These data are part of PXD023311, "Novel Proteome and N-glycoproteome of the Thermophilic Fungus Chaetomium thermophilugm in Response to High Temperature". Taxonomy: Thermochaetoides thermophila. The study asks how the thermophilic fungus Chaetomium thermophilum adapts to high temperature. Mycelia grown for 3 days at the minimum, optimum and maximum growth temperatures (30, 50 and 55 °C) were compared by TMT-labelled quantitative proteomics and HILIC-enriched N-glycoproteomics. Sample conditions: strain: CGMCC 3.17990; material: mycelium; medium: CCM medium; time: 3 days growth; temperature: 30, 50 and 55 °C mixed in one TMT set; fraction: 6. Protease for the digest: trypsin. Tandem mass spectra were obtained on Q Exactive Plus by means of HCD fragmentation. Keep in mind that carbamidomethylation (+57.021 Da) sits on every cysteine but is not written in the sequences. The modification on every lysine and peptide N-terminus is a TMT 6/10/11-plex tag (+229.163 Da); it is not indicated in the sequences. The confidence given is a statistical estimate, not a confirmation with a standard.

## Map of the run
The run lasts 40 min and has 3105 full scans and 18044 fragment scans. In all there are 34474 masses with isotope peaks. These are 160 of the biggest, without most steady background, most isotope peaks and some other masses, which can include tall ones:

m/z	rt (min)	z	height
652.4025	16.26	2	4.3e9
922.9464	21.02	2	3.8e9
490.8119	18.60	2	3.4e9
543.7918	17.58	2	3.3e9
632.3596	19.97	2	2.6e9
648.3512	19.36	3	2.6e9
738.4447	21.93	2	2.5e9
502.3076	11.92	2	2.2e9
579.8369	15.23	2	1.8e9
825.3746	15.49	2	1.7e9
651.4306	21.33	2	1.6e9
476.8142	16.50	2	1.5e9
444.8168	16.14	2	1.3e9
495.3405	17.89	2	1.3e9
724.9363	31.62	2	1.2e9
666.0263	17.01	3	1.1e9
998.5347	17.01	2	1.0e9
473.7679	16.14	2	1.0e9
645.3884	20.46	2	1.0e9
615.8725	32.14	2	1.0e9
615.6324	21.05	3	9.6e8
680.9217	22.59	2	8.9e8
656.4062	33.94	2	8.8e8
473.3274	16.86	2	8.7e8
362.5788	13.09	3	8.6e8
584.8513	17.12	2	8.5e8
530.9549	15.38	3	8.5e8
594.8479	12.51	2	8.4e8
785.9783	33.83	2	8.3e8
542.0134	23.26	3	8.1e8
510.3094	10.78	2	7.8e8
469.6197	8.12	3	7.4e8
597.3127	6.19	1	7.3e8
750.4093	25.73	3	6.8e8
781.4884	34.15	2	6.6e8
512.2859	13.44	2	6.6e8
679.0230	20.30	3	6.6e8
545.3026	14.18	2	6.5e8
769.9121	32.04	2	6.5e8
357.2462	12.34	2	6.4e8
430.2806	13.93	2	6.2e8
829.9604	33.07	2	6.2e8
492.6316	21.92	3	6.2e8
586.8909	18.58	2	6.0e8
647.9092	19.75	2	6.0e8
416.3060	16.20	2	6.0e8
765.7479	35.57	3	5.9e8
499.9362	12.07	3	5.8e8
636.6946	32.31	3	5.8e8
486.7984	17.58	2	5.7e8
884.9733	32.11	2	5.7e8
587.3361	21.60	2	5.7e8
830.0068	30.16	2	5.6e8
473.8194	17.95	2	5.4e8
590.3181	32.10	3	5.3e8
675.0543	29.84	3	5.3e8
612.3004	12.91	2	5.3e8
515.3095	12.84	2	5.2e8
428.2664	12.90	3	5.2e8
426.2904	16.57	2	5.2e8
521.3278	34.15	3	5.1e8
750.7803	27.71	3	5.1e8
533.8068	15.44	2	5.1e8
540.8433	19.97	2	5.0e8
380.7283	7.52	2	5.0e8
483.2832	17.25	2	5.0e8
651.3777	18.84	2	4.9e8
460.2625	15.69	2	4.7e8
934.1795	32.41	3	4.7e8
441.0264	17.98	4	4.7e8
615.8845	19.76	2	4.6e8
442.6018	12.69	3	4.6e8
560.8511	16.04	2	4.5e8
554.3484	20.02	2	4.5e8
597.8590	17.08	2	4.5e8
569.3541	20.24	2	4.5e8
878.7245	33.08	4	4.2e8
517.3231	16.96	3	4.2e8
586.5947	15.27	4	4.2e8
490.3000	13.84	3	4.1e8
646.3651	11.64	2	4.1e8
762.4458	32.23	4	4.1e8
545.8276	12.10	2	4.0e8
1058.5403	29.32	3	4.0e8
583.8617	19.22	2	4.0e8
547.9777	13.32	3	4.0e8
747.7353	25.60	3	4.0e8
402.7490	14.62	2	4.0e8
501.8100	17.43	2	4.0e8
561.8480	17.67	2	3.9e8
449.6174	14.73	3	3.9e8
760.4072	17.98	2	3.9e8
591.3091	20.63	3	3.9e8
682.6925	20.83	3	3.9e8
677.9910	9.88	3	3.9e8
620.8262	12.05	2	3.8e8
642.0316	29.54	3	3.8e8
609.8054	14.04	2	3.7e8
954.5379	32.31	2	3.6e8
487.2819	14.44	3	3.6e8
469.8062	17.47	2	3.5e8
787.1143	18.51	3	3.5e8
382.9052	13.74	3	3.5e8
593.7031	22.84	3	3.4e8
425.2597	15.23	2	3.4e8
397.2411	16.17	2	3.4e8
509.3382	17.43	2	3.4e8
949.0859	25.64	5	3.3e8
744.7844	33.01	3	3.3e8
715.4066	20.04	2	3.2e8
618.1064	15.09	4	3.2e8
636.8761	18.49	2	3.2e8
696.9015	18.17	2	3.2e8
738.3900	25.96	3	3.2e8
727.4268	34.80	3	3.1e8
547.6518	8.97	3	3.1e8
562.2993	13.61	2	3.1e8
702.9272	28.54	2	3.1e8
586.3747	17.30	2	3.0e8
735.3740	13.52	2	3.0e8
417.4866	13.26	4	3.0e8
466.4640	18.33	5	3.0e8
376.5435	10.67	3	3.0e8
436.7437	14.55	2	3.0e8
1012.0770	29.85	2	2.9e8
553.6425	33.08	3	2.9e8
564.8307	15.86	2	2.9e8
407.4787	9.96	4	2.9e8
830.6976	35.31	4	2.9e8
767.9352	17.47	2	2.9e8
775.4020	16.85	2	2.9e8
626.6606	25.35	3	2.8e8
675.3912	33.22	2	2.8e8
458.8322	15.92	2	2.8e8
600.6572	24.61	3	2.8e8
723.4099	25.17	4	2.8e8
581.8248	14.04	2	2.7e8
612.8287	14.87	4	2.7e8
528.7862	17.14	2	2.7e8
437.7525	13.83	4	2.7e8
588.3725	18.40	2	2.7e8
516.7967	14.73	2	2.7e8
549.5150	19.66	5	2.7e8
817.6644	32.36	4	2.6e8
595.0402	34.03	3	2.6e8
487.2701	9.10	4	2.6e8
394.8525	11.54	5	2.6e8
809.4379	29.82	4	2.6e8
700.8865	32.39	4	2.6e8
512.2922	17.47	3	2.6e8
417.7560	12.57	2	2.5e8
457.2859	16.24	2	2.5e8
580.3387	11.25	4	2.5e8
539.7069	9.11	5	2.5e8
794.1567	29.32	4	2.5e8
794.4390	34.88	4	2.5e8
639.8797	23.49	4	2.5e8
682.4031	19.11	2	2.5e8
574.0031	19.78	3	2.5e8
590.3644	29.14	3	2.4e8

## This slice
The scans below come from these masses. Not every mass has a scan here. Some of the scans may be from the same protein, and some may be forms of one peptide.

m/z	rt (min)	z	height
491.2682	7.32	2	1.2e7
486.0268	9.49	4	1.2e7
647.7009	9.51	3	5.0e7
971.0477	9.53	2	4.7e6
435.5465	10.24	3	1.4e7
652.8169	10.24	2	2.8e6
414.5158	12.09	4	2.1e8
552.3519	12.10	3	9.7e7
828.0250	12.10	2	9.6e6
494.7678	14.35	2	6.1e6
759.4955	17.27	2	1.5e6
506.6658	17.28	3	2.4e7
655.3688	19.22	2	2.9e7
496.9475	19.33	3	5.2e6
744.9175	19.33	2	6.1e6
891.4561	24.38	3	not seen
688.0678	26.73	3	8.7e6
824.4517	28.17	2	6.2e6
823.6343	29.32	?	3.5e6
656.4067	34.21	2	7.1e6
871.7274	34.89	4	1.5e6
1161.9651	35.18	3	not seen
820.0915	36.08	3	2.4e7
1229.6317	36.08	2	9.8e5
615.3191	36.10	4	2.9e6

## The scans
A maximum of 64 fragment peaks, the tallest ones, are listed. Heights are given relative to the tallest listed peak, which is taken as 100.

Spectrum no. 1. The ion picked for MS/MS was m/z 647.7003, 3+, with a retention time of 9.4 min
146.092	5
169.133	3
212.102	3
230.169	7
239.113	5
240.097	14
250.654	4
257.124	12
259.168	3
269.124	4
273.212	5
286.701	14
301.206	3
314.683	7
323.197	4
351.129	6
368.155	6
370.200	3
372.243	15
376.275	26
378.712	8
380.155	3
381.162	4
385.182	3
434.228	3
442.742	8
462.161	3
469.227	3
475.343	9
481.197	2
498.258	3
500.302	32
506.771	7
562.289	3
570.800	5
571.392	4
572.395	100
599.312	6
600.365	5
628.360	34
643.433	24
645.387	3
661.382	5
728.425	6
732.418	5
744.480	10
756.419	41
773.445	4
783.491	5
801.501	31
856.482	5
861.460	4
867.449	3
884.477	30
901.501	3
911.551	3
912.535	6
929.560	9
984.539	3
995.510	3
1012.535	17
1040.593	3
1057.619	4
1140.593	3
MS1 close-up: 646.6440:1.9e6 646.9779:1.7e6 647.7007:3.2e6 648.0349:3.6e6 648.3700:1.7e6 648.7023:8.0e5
Proposed peptide: AAQQQQQQGTAPVK [0.99]
Peaks accounted for:
230.169,intact tag
257.124,internal-QQ
273.212,a1
286.701,y3²⁺
301.206,b1
372.243,b2
376.275,y1
385.182,internal-QQQ
475.343,y2
500.302,b3
572.395,y3
600.365,a4
628.360,b4
643.433,y4
728.425,a5
744.480,y5
756.419,b5
783.491,y6-H2O
801.501,y6
856.482,a6
867.449,b6-NH3
884.477,b6
911.551,y7-H2O
912.535,y7-NH3
929.560,y7
984.539,a7
995.510,b7-NH3
1012.535,b7
1040.593,y8-NH3
1057.619,y8
1140.593,b8

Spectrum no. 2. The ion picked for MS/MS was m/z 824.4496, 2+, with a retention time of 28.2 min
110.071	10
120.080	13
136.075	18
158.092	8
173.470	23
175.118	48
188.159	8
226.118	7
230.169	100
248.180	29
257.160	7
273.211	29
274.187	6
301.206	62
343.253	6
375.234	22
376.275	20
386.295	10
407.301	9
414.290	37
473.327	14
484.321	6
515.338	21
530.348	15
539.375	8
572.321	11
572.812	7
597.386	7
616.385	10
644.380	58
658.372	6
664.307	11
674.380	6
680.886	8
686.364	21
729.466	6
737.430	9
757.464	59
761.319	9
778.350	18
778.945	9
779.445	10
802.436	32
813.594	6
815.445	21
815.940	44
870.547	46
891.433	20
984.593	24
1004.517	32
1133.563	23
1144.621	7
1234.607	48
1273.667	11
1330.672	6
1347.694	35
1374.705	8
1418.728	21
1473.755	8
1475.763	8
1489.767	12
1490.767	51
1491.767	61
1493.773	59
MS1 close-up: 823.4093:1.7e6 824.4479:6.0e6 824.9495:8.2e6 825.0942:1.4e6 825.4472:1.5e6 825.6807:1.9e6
Proposed peptide: ALTELLNCETVR [0.99]
Peaks accounted for:
158.092,y1-NH3
175.118,y1
230.169,intact tag
257.160,y2-NH3
273.211,a1
274.187,y2
301.206,b1
375.234,y3
386.295,a2
414.290,b2
515.338,b3
616.385,a4
644.380,b4
664.307,y5
729.466,a5
757.464,b5
761.319,y6-NH3
778.350,y6
815.445,p-H2O²⁺
815.940,p-NH3²⁺
870.547,b6
891.433,y7
984.593,b7
1004.517,y8
1133.563,y9
1144.621,b8
1234.607,y10
1273.667,b9
1330.672,y11-NH3
1347.694,y11
1374.705,b10

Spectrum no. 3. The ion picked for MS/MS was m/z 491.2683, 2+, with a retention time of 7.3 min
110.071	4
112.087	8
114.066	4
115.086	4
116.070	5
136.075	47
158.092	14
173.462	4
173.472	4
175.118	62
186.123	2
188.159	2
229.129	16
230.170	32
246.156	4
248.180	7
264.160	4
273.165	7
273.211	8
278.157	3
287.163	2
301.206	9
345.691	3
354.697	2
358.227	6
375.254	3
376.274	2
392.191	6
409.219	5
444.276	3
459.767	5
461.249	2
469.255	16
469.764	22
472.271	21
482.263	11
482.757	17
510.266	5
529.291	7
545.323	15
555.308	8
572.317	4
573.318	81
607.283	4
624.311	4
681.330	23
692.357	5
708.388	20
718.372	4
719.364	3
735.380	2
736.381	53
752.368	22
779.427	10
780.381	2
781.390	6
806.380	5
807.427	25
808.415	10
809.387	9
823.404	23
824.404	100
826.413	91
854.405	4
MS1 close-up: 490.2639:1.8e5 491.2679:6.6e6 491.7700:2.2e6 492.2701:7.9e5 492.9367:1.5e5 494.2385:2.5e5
Proposed peptide: AGNTYAR [0.99]
Peaks accounted for:
112.087,imm. R-NH3
136.075,imm. Y
158.092,y1-NH3
175.118,y1
229.129,y2-NH3
230.170,intact tag
246.156,y2
273.211,a1
301.206,b1
358.227,b2
392.191,y3-NH3
409.219,y3
444.276,a3
472.271,b3
482.263,p-H2O²⁺
482.757,p-NH3²⁺
510.266,y4
545.323,a4
555.308,b4-H2O
573.318,b4
607.283,y5-NH3
624.311,y5
681.330,y6
708.388,a5
718.372,b5-H2O
736.381,b5

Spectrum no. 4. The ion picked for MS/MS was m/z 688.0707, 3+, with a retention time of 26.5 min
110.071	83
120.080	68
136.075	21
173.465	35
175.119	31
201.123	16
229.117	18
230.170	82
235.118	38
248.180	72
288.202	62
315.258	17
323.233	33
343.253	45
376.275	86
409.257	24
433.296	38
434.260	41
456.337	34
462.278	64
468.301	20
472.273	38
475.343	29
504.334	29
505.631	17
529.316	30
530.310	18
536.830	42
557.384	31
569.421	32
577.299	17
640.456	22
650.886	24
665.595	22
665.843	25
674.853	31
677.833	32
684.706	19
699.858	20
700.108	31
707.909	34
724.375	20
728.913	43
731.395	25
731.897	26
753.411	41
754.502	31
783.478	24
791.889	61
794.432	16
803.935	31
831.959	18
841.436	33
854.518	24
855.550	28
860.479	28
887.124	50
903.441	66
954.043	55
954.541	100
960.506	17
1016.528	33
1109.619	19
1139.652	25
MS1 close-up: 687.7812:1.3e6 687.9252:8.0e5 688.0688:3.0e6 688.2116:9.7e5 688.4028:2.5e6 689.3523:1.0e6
Proposed peptide: LITPEAVADYDKLR [0.99]
Peaks accounted for:
136.075,imm. Y
175.119,y1
230.170,intact tag
288.202,y2
315.258,a1
323.233,y3²⁺
343.253,b1
456.337,b2
462.278,y5²⁺
557.384,b3
753.411,y11²⁺
783.478,b5
803.935,y12²⁺
854.518,b6
860.479,y13²⁺
1109.619,y7
1139.652,b9

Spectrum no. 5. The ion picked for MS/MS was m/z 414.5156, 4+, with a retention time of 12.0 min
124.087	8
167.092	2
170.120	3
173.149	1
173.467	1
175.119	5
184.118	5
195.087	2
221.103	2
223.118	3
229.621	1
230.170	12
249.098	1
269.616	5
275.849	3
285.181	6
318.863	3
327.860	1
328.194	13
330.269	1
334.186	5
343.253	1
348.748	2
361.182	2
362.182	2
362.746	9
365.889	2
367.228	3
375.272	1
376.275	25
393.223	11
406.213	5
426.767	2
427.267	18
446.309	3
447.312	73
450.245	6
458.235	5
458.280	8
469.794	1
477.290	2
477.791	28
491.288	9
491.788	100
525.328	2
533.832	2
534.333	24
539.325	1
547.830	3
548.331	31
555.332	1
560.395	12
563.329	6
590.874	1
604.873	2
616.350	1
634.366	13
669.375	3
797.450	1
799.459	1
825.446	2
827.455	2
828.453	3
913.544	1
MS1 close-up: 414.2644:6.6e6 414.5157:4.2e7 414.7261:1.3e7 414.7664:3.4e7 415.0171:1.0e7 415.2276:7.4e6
Proposed peptide: HKEELIAK [0.99]
Peaks accounted for:
184.118,b1²⁺
230.170,intact tag
285.181,b3³⁺
328.194,b4³⁺
362.746,b2²⁺
365.889,b5³⁺
367.228,b1
376.275,y1
427.267,b3²⁺
447.312,y2
491.788,b4²⁺
539.325,b5-H2O²⁺
548.331,b5²⁺
560.395,y3
604.873,b6²⁺
616.350,internal-KEE

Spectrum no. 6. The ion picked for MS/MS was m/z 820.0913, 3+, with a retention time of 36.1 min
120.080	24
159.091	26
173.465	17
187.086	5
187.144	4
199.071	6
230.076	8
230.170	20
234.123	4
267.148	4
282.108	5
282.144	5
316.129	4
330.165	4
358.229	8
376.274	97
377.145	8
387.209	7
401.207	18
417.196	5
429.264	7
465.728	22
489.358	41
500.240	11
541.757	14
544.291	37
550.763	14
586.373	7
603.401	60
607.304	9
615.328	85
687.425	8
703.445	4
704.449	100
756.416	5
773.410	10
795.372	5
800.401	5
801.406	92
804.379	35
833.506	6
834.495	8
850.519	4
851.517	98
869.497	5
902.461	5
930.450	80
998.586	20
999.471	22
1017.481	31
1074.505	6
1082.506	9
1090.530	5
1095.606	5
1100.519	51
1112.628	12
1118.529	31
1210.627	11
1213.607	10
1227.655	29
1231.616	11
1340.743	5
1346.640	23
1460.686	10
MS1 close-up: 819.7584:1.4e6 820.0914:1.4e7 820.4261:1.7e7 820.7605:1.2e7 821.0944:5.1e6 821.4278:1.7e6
Proposed peptide: QADAWESTIDNFFTNIK [0.99]
Peaks accounted for:
120.080,imm. F
159.091,imm. W
230.076,internal-DN
230.170,intact tag
316.129,internal-WE
330.165,internal-TID
358.229,b1
376.274,y1
377.145,internal-DNF
417.196,internal-STID
429.264,b2
489.358,y2
544.291,b3
586.373,y3-NH3
603.401,y3
615.328,b4
687.425,y4-NH3
704.449,y4
773.410,a5
801.406,b5
833.506,y5-H2O
834.495,y5-NH3
851.517,y5
902.461,a6
930.450,b6
998.586,y6
999.471,b7-H2O
1017.481,b7
1090.530,a8
1095.606,y7-NH3
1100.519,b8-H2O
1112.628,y7
1118.529,b8
1210.627,y8-NH3
1213.607,b9-H2O
1227.655,y8
1231.616,b9
1340.743,y9
1346.640,b10
1460.686,b11

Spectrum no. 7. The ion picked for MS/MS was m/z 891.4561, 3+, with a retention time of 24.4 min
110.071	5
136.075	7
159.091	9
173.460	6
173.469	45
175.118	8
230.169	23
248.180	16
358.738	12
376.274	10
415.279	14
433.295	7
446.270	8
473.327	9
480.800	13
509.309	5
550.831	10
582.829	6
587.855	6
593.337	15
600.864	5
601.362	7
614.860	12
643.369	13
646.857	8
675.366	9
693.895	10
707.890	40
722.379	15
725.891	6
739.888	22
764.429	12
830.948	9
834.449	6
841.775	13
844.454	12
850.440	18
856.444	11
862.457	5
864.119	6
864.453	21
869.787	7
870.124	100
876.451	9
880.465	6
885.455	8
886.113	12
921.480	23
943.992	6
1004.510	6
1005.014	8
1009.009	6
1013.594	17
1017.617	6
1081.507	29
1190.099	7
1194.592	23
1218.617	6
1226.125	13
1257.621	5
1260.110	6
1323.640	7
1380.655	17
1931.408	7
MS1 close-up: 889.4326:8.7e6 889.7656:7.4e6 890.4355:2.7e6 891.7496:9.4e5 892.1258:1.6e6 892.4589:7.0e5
Proposed peptide: KELMGM[+15.9949]QGELCAQEFGLTR [0.99]
Peaks accounted for:
175.118,y1
230.169,intact tag
358.738,b2²⁺
415.279,b3²⁺
446.270,y4
480.800,b4²⁺
509.309,b5²⁺
582.829,b6²⁺
593.337,y5
646.857,b7²⁺
675.366,b8²⁺
722.379,y6
739.888,b9²⁺
850.440,y7
870.124,p-CH4SO³⁺
876.451,b11²⁺
885.455,p-H2O³⁺
921.480,y8
1017.617,b5
1081.507,y9
1190.099,b17-H2O²⁺
1194.592,y10
1323.640,y11
1380.655,y12

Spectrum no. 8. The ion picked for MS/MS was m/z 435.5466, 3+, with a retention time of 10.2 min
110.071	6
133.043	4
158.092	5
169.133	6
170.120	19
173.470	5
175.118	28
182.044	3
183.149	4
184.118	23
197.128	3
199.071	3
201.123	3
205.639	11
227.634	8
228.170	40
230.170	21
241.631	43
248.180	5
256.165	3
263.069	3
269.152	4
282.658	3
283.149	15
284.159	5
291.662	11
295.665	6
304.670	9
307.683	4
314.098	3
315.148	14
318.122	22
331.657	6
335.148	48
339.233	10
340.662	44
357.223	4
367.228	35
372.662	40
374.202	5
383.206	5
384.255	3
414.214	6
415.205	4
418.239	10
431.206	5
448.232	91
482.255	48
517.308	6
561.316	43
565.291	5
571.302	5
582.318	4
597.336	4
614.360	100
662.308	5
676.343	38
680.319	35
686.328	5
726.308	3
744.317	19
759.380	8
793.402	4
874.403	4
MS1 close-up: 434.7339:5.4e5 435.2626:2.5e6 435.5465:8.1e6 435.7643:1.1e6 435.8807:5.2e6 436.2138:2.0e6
Proposed peptide: HDM[+15.9949]DLICR [0.99]
Peaks accounted for:
110.071,imm. H
133.043,imm. C(cam)
158.092,y1-NH3
175.118,y1
184.118,b1²⁺
230.170,intact tag
241.631,b2²⁺
263.069,internal-DM[+15.9949]
315.148,b3²⁺
318.122,y2-NH3
335.148,y2
339.233,a1
367.228,b1
372.662,b4²⁺
414.214,p-CH4SO³⁺
431.206,y3-NH3
448.232,y3
482.255,b2
561.316,y4
565.291,b3-CH4SO
676.343,y5
680.319,b4-CH4SO
726.308,b4-H2O
744.317,b4
759.380,y6-CH4SO
793.402,b5-CH4SO
874.403,y7-CH4SO

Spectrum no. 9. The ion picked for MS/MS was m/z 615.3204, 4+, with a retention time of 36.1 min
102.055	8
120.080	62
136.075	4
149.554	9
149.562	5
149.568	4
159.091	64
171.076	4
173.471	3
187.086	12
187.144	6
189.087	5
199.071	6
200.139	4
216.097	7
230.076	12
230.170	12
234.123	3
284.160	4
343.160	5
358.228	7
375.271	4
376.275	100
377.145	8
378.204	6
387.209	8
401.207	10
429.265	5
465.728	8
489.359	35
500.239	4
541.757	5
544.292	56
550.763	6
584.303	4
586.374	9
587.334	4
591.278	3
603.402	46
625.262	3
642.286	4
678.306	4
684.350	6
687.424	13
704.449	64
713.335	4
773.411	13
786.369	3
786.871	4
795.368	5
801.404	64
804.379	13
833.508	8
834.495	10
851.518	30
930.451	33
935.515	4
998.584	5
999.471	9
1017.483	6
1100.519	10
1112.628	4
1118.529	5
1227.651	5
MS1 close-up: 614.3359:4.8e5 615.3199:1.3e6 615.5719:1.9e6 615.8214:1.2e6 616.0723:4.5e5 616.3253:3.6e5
The same neutral mass as scan 6, in a different charge state and at about the same time. The peaks in common include that scan's y1, y2, y3, y4, y5, y6, y7 and y8.
Proposed peptide: QADAWESTIDNFFTNIK [0.99]
Peaks accounted for:
102.055,imm. E
120.080,imm. F
159.091,imm. W
171.076,internal-ST-H2O
189.087,internal-ST
216.097,internal-TN
230.076,internal-DN
230.170,intact tag
343.160,internal-IDN
358.228,b1
376.275,y1
377.145,internal-DNF
429.265,b2
489.359,y2
544.292,b3
586.374,y3-NH3
603.402,y3
687.424,y4-NH3
704.449,y4
773.411,a5
801.404,b5
833.508,y5-H2O
834.495,y5-NH3
851.518,y5
930.451,b6
998.584,y6
999.471,b7-H2O
1017.483,b7
1100.519,b8-H2O
1112.628,y7
1118.529,b8
1227.651,y8

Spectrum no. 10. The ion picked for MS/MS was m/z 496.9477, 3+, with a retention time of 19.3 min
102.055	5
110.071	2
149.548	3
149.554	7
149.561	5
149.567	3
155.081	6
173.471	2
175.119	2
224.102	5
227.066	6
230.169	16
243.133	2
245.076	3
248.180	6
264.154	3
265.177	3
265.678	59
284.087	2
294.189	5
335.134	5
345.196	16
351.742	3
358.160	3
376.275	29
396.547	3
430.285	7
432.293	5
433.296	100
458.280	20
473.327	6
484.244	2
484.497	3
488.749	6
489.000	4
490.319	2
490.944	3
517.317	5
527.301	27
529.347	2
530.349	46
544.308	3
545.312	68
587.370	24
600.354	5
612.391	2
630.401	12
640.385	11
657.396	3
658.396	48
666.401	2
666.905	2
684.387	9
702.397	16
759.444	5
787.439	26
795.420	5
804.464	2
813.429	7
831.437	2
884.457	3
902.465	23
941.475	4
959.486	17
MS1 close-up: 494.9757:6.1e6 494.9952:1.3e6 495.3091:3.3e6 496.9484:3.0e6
Proposed peptide: DISLEDGPGK [0.99]
Peaks accounted for:
102.055,imm. E
155.081,internal-GP
227.066,internal-ED-H2O
230.169,intact tag
243.133,internal-LE
245.076,internal-ED
265.678,y3²⁺
294.189,y4²⁺
345.196,b1
358.160,internal-LED
376.275,y1
430.285,a2
433.296,y2
458.280,b2
490.944,p-H2O³⁺
517.317,a3
527.301,b3-H2O
530.349,y3
545.312,b3
587.370,y4
630.401,a4
640.385,b4-H2O
658.396,b4
684.387,y5-H2O
702.397,y5
759.444,a5
787.439,b5
813.429,y6-H2O
831.437,y6
884.457,b6-H2O
902.465,b6
941.475,b7-H2O
959.486,b7

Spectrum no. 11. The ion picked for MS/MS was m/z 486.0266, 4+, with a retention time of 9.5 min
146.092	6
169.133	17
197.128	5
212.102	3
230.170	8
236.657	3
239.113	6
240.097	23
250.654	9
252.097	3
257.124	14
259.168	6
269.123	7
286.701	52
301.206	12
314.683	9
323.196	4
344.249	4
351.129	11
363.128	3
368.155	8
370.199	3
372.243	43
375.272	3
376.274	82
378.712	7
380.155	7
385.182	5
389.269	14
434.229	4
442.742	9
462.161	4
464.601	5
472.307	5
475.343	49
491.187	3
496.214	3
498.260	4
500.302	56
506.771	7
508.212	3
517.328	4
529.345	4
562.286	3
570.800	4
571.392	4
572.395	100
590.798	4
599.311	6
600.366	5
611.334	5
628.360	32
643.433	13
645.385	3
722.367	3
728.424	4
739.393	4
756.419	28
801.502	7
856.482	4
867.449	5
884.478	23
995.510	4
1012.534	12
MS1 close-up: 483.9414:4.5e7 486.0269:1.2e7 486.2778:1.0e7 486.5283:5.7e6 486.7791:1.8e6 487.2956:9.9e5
Same neutral mass as scan 1, at another charge and at about the same time. The peaks in common include that scan's b6, b7, y1, y2, y3, y3²⁺, y4 and y6.
Proposed peptide: AAQQQQQQGTAPVK [0.99]
Peaks accounted for:
169.133,internal-PV-CO
197.128,internal-PV
230.170,intact tag
257.124,internal-QQ
286.701,y3²⁺
301.206,b1
344.249,a2
372.243,b2
376.274,y1
385.182,internal-QQQ
472.307,a3
475.343,y2
500.302,b3
572.395,y3
600.366,a4
611.334,b4-NH3
628.360,b4
643.433,y4
728.424,a5
739.393,b5-NH3
756.419,b5
801.502,y6
856.482,a6
867.449,b6-NH3
884.478,b6
995.510,b7-NH3
1012.534,b7

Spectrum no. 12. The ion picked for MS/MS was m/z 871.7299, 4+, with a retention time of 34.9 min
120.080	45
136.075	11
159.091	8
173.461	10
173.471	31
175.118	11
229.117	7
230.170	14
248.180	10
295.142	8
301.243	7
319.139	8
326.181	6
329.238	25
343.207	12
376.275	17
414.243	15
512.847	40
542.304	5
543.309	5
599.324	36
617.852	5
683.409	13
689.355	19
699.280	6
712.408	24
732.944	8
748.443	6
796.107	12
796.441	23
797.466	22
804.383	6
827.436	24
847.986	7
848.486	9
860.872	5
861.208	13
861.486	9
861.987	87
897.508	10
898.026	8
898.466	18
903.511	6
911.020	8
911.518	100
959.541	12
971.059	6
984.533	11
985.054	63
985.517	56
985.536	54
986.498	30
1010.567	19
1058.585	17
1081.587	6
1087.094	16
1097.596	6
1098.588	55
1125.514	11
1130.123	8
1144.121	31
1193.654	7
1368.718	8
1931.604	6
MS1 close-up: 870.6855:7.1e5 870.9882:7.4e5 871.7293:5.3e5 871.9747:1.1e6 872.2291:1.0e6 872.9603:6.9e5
Proposed peptide: VPQIKPEDVEEVFFGNVLSAN[+0.9840]LGQAPAR [0.99]
Peaks accounted for:
120.080,imm. F
175.118,y1
229.117,internal-VE
230.170,intact tag
295.142,internal-FF
301.243,a1
319.139,internal-FGN
326.181,y3-NH3
329.238,b1
343.207,y3
414.243,y4
512.847,b5²⁺
542.304,y5
599.324,y6
683.409,b8²⁺
699.280,internal-PEDVEE
712.408,y7
732.944,b9²⁺
797.466,b10²⁺
827.436,y8
861.987,b11²⁺
898.466,y9
911.518,b12²⁺
985.054,b13²⁺
1058.585,b14²⁺
1087.094,b15²⁺
1098.588,y11
1144.121,b16²⁺
1193.654,b17²⁺
1368.718,y14

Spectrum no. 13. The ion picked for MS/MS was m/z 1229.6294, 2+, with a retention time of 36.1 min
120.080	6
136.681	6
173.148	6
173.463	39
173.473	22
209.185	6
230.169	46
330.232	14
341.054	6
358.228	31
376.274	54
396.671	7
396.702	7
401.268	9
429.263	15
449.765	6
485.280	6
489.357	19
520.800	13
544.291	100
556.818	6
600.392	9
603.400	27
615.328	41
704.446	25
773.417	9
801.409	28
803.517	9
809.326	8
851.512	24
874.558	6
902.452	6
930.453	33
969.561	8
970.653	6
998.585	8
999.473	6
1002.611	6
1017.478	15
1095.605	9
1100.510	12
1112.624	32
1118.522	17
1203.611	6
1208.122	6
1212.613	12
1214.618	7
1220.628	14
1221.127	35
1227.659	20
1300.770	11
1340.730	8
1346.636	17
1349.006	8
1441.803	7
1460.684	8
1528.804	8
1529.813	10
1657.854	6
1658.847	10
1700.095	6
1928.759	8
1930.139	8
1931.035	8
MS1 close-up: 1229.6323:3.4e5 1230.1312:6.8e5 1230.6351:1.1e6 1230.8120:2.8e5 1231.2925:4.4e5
The same neutral mass as scan 6, in a different charge state and at about the same time. The peaks in common include that scan's y2, y3, y4, y5, y6, y7, y8 and y9.
Proposed peptide: QADAWESTIDNFFTNIK [0.99]
Peaks accounted for:
120.080,imm. F
230.169,intact tag
330.232,a1
358.228,b1
376.274,y1
401.268,a2
429.263,b2
489.357,y2
544.291,b3
603.400,y3
615.328,b4
704.446,y4
801.409,b5
851.512,y5
902.452,a6
930.453,b6
998.585,y6
999.473,b7-H2O
1017.478,b7
1095.605,y7-NH3
1100.510,b8-H2O
1112.624,y7
1118.522,b8
1220.628,p-H2O²⁺
1221.127,p-NH3²⁺
1227.659,y8
1340.730,y9
1346.636,b10
1441.803,y10
1460.684,b11
1528.804,y11
1529.813,y11 M+1
1657.854,y12
1658.847,y12 M+1

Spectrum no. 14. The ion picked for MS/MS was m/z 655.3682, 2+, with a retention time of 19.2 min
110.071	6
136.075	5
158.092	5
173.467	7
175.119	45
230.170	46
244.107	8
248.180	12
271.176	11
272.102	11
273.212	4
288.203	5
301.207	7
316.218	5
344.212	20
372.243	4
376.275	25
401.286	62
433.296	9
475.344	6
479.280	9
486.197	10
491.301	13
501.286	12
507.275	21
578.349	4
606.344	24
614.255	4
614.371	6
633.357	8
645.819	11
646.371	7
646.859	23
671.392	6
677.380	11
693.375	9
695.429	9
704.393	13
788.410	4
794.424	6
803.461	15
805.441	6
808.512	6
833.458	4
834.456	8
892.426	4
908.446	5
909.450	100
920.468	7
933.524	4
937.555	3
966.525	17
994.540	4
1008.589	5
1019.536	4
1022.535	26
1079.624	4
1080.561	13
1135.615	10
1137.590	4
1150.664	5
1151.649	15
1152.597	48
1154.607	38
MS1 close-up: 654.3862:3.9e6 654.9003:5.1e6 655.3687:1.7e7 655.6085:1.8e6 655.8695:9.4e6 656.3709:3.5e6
Proposed peptide: NYVSTDIIR [0.99]
Peaks accounted for:
136.075,imm. Y
158.092,y1-NH3
175.119,y1
230.170,intact tag
271.176,y2-NH3
288.203,y2
316.218,a1
344.212,b1
401.286,y3
479.280,a2
507.275,b2
578.349,a3
606.344,b3
646.859,p-NH3²⁺
693.375,b4
704.393,y6
794.424,b5
803.461,y7
892.426,b6-NH3
909.450,b6
966.525,y8
994.540,a7
1022.535,b7
1135.615,b8

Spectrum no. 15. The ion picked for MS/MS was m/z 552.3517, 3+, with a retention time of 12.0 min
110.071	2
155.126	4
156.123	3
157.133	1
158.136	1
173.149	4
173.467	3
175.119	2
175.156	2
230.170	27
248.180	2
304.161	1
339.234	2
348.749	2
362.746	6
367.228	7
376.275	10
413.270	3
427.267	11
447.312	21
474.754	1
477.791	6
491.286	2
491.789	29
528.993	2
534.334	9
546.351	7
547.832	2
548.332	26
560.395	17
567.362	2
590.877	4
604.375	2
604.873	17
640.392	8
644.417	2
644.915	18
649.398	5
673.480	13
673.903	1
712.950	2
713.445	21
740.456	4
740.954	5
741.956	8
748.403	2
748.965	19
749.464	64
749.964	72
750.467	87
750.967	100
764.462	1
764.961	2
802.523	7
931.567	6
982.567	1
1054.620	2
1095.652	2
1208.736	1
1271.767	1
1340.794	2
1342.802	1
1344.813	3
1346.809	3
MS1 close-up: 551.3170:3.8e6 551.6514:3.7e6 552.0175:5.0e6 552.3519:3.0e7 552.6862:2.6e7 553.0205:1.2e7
The same neutral mass as scan 5, in a different charge state and at about the same time. The peaks in common include scan 5's b2²⁺, b3²⁺, b4²⁺, b5²⁺, b6²⁺, y1, y2 and y3.
Proposed peptide: HKEELIAK [0.99]
Peaks accounted for:
110.071,imm. H
230.170,intact tag
339.234,a1
362.746,b2²⁺
367.228,b1
376.275,y1
427.267,b3²⁺
447.312,y2
491.789,b4²⁺
546.351,p-H2O³⁺
548.332,b5²⁺
560.395,y3
604.873,b6²⁺
640.392,b7²⁺
644.915,y7²⁺
673.480,y4
802.523,y5
931.567,y6
982.567,b4
1095.652,b5
1208.736,b6

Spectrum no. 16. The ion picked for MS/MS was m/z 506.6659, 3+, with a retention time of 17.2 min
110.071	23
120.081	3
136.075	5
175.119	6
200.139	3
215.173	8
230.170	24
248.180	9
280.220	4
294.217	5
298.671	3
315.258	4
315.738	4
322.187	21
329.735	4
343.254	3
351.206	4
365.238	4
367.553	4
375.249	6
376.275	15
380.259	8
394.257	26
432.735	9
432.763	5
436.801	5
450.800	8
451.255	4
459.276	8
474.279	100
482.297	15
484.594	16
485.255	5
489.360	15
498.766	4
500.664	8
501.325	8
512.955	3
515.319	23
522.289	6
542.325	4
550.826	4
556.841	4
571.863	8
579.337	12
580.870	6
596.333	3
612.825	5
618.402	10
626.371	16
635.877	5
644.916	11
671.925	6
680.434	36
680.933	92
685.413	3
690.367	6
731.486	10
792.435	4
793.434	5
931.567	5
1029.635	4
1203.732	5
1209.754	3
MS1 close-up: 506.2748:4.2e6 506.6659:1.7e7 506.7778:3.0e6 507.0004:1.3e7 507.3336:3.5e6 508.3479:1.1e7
Proposed peptide: KAELELK [0.99]
Peaks accounted for:
230.170,intact tag
294.217,b1²⁺
329.735,b2²⁺
376.275,y1
394.257,b3²⁺
450.800,b4²⁺
489.360,y2
500.664,p-H2O³⁺
515.319,b5²⁺
571.863,b6²⁺
618.402,y3
731.486,y4
931.567,y6
1029.635,b5

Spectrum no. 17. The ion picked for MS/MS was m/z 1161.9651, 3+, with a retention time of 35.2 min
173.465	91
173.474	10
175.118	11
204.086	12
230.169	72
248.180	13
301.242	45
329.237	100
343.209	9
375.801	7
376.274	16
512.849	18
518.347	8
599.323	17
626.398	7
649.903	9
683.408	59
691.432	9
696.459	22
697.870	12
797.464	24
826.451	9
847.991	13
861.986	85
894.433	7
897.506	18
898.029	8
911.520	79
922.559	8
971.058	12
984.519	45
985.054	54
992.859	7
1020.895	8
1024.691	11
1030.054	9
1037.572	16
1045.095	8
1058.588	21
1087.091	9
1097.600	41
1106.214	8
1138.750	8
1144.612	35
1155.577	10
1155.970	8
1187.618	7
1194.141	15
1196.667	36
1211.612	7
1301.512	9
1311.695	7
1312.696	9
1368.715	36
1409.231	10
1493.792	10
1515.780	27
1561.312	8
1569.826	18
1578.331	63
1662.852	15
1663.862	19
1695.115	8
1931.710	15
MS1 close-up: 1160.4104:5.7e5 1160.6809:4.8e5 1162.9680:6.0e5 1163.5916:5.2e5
Same neutral mass as scan 12, at another charge and at about the same time. A modification may sit on another residue here, which would move the fragments between the two sites. Shared peaks include that scan's b12²⁺, b13²⁺, b14²⁺, b15²⁺, y1, y3, y6 and y14.
Proposed peptide: VPQIKPEDVEEVFFGN[+0.9840]VLSANLGQAPAR [0.99]
Peaks accounted for:
175.118,y1
230.169,intact tag
301.242,a1
329.237,b1
343.209,y3
512.849,b5²⁺
599.323,y6
683.408,b8²⁺
696.459,internal-PQIK
797.464,b10²⁺
826.451,y8
861.986,b11²⁺
911.520,b12²⁺
922.559,internal-PQIKPE
984.519,y10
985.054,b13²⁺
1024.691,b5
1058.588,b14²⁺
1087.091,b15²⁺
1097.600,y11
1144.612,b16²⁺
1155.970,p-H2O³⁺
1194.141,b17²⁺
1196.667,y12
1311.695,y13
1312.696,y13 M+1
1368.715,y14
1409.231,y24²⁺
1515.780,y15
1569.826,y27-NH3²⁺
1578.331,y27²⁺
1662.852,y16
1663.862,y16 M+1

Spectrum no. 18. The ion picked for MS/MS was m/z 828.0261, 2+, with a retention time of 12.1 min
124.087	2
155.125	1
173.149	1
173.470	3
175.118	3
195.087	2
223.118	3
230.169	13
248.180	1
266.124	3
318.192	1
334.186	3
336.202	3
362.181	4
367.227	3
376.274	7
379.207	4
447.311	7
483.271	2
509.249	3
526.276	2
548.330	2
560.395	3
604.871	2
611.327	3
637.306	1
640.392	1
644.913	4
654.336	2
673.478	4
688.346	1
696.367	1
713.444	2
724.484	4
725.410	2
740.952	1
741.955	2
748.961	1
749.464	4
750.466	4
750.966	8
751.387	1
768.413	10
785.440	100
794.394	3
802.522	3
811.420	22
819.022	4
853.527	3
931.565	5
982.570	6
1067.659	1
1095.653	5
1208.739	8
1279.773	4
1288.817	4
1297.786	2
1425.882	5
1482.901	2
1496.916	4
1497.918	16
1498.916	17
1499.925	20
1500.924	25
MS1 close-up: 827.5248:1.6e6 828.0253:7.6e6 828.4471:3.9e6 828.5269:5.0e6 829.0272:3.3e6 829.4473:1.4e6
Same neutral mass as scan 5, in a different charge state and at about the same time. Recurring here: scan 5's b1, b5²⁺, b6²⁺, y1, y2 and y3.
Proposed peptide: HKEELIAK [0.99]
Peaks accounted for:
230.169,intact tag
367.227,b1
376.274,y1
447.311,y2
483.271,b4-NH3²⁺
548.330,b5²⁺
560.395,y3
604.871,b6²⁺
640.392,b7²⁺
644.913,y7²⁺
673.478,y4
724.484,b2
802.522,y5
819.022,p-H2O²⁺
853.527,b3
931.565,y6
982.570,b4
1067.659,a5
1095.653,b5
1208.739,b6
1279.773,b7
1288.817,y7

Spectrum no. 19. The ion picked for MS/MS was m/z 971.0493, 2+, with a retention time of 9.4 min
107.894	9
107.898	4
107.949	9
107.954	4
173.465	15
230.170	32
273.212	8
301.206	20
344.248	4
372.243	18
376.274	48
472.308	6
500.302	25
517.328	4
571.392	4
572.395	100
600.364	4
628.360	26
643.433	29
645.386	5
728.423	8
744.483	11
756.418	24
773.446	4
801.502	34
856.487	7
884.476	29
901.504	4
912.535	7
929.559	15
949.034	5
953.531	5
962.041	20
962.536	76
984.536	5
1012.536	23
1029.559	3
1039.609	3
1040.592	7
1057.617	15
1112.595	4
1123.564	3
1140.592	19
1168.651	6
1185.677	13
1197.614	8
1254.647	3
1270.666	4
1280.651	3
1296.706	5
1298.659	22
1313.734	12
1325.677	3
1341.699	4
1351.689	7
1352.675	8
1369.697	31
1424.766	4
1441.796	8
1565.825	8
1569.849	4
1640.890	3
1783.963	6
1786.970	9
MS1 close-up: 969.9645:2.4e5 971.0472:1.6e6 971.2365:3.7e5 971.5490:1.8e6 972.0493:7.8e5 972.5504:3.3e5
The same neutral mass as scan 1, at another charge and at about the same time. The peaks in common include that scan's b8, y1, y3, y4, y5, y6, y7 and y8.
Proposed peptide: AAQQQQQQGTAPVK [0.99]
Peaks accounted for:
230.170,intact tag
273.212,a1
301.206,b1
344.248,a2
372.243,b2
376.274,y1
472.308,a3
500.302,b3
572.395,y3
600.364,a4
628.360,b4
643.433,y4
728.423,a5
744.483,y5
756.418,b5
801.502,y6
856.487,a6
884.476,b6
912.535,y7-NH3
929.559,y7
962.041,p-H2O²⁺
962.536,p-NH3²⁺
984.536,a7
1012.536,b7
1039.609,y8-H2O
1040.592,y8-NH3
1057.617,y8
1112.595,a8
1123.564,b8-NH3
1140.592,b8
1168.651,y9-NH3
1185.677,y9
1197.614,b9
1270.666,a10
1280.651,b10-H2O
1296.706,y10-NH3
1298.659,b10
1313.734,y10
1341.699,a11
1351.689,b11-H2O
1352.675,b11-NH3
1369.697,b11
1424.766,y11-NH3
1441.796,y11
1565.825,b13
1569.849,y12
1640.890,y13

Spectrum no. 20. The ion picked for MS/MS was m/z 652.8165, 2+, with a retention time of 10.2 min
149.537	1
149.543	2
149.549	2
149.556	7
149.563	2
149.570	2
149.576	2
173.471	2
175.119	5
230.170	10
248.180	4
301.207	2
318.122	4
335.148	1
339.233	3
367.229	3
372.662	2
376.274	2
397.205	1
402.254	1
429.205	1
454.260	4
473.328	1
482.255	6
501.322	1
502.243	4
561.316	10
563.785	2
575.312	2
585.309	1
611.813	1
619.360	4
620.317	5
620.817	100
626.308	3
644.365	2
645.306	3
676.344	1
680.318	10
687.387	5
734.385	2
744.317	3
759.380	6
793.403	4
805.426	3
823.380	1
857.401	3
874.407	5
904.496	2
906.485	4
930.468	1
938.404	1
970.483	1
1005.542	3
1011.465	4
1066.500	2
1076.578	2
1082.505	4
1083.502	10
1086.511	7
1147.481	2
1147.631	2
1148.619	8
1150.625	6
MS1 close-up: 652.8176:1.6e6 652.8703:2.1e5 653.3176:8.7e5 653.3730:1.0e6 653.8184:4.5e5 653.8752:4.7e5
Same neutral mass as scan 8, in a different charge state and at about the same time. Recurring here: scan 8's b1, b2, b4, b4²⁺, y1, y2, y4 and y5.
Proposed peptide: HDM[+15.9949]DLICR [0.99]
Peaks accounted for:
175.119,y1
230.170,intact tag
318.122,y2-NH3
335.148,y2
339.233,a1
367.229,b1
372.662,b4²⁺
429.205,b5²⁺
454.260,a2
482.255,b2
561.316,y4
620.817,p-CH4SO²⁺
676.344,y5
680.318,b4-CH4SO
744.317,b4
759.380,y6-CH4SO
793.403,b5-CH4SO
823.380,y6
857.401,b5
874.407,y7-CH4SO
906.485,b6-CH4SO
938.404,y7
970.483,b6
Likely interfering peptide: ATVADNEK, 2+, precursor 653.37. Ions: y1 376.274, b2 402.254, b3 501.322, y3 619.360, b5 687.387, y4 734.385, y5 805.426, y6 904.496, b7 930.468, y7 1005.542

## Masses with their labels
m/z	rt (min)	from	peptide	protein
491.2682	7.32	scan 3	AGNTYAR	cysteine--tRNA ligase (G0SEM2)
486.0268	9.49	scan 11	AAQQQQQQGTAPVK	ATP synthase F(0) complex subunit e, mitochondrial (G0SCF0)
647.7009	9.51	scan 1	AAQQQQQQGTAPVK	ATP synthase F(0) complex subunit e, mitochondrial (G0SCF0)
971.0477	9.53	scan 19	AAQQQQQQGTAPVK	ATP synthase F(0) complex subunit e, mitochondrial (G0SCF0)
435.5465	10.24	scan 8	HDM[+15.9949]DLICR	Serine/threonine-protein phosphatase (G0SHA9)
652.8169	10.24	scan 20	HDM[+15.9949]DLICR	Serine/threonine-protein phosphatase (G0SHA9)
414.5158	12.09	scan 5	HKEELIAK	ATP synthase F(0) complex subunit e, mitochondrial (G0SCF0)
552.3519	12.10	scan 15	HKEELIAK	ATP synthase F(0) complex subunit e, mitochondrial (G0SCF0)
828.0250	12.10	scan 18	HKEELIAK	ATP synthase F(0) complex subunit e, mitochondrial (G0SCF0)
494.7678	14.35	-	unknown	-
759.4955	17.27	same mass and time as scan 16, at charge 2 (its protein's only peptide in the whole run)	KAELELK	J domain-containing protein (G0SHI5) (rests on one peptide)
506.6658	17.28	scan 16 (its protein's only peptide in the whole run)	KAELELK	J domain-containing protein (G0SHI5) (rests on one peptide)
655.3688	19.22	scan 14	NYVSTDIIR	cysteine--tRNA ligase (G0SEM2)
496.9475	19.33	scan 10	DISLEDGPGK	cysteine--tRNA ligase (G0SEM2)
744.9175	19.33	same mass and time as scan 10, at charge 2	DISLEDGPGK	cysteine--tRNA ligase (G0SEM2)
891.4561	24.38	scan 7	KELMGM[+15.9949]QGELCAQEFGLTR	acetyl-CoA C-acetyltransferase (G0SBV1)
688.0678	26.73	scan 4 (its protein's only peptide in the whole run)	LITPEAVADYDKLR	FAD-binding PCMH-type domain-containing protein (G0SH80) (rests on one peptide)
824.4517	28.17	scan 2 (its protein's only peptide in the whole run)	ALTELLNCETVR	Uncharacterized protein (G0SAE0) (rests on one peptide)
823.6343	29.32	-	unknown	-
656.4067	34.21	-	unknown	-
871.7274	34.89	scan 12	VPQIKPEDVEEVFFGNVLSAN[+0.9840]LGQAPAR	acetyl-CoA C-acetyltransferase (G0SBV1)
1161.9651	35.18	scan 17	VPQIKPEDVEEVFFGN[+0.9840]VLSANLGQAPAR	acetyl-CoA C-acetyltransferase (G0SBV1)
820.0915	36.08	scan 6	QADAWESTIDNFFTNIK	cysteine--tRNA ligase (G0SEM2)
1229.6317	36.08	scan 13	QADAWESTIDNFFTNIK	cysteine--tRNA ligase (G0SEM2)
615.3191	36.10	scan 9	QADAWESTIDNFFTNIK	cysteine--tRNA ligase (G0SEM2)

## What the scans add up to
- Scans 1, 5, 11, 15, 18 and 19: 2 peptides of ATP synthase F(0) complex subunit e, mitochondrial (CTHT_0056980, G0SCF0, Chaetomium thermophilum). These scans cover residues 45-52 and 62-75 of its 102 residues.
- Scans 3, 6, 9, 10, 13 and 14: 4 peptides of cysteine--tRNA ligase (CTHT_0064250, G0SEM2, Chaetomium thermophilum). These scans cover residues 151-159, 379-385, 554-570 and 584-593 of its 907 residues.
- Scans 7, 12 and 17: 2 peptides of acetyl-CoA C-acetyltransferase (CTHT_0054890, G0SBV1, Chaetomium thermophilum). These scans cover residues 44-71 and 159-177 of its 398 residues.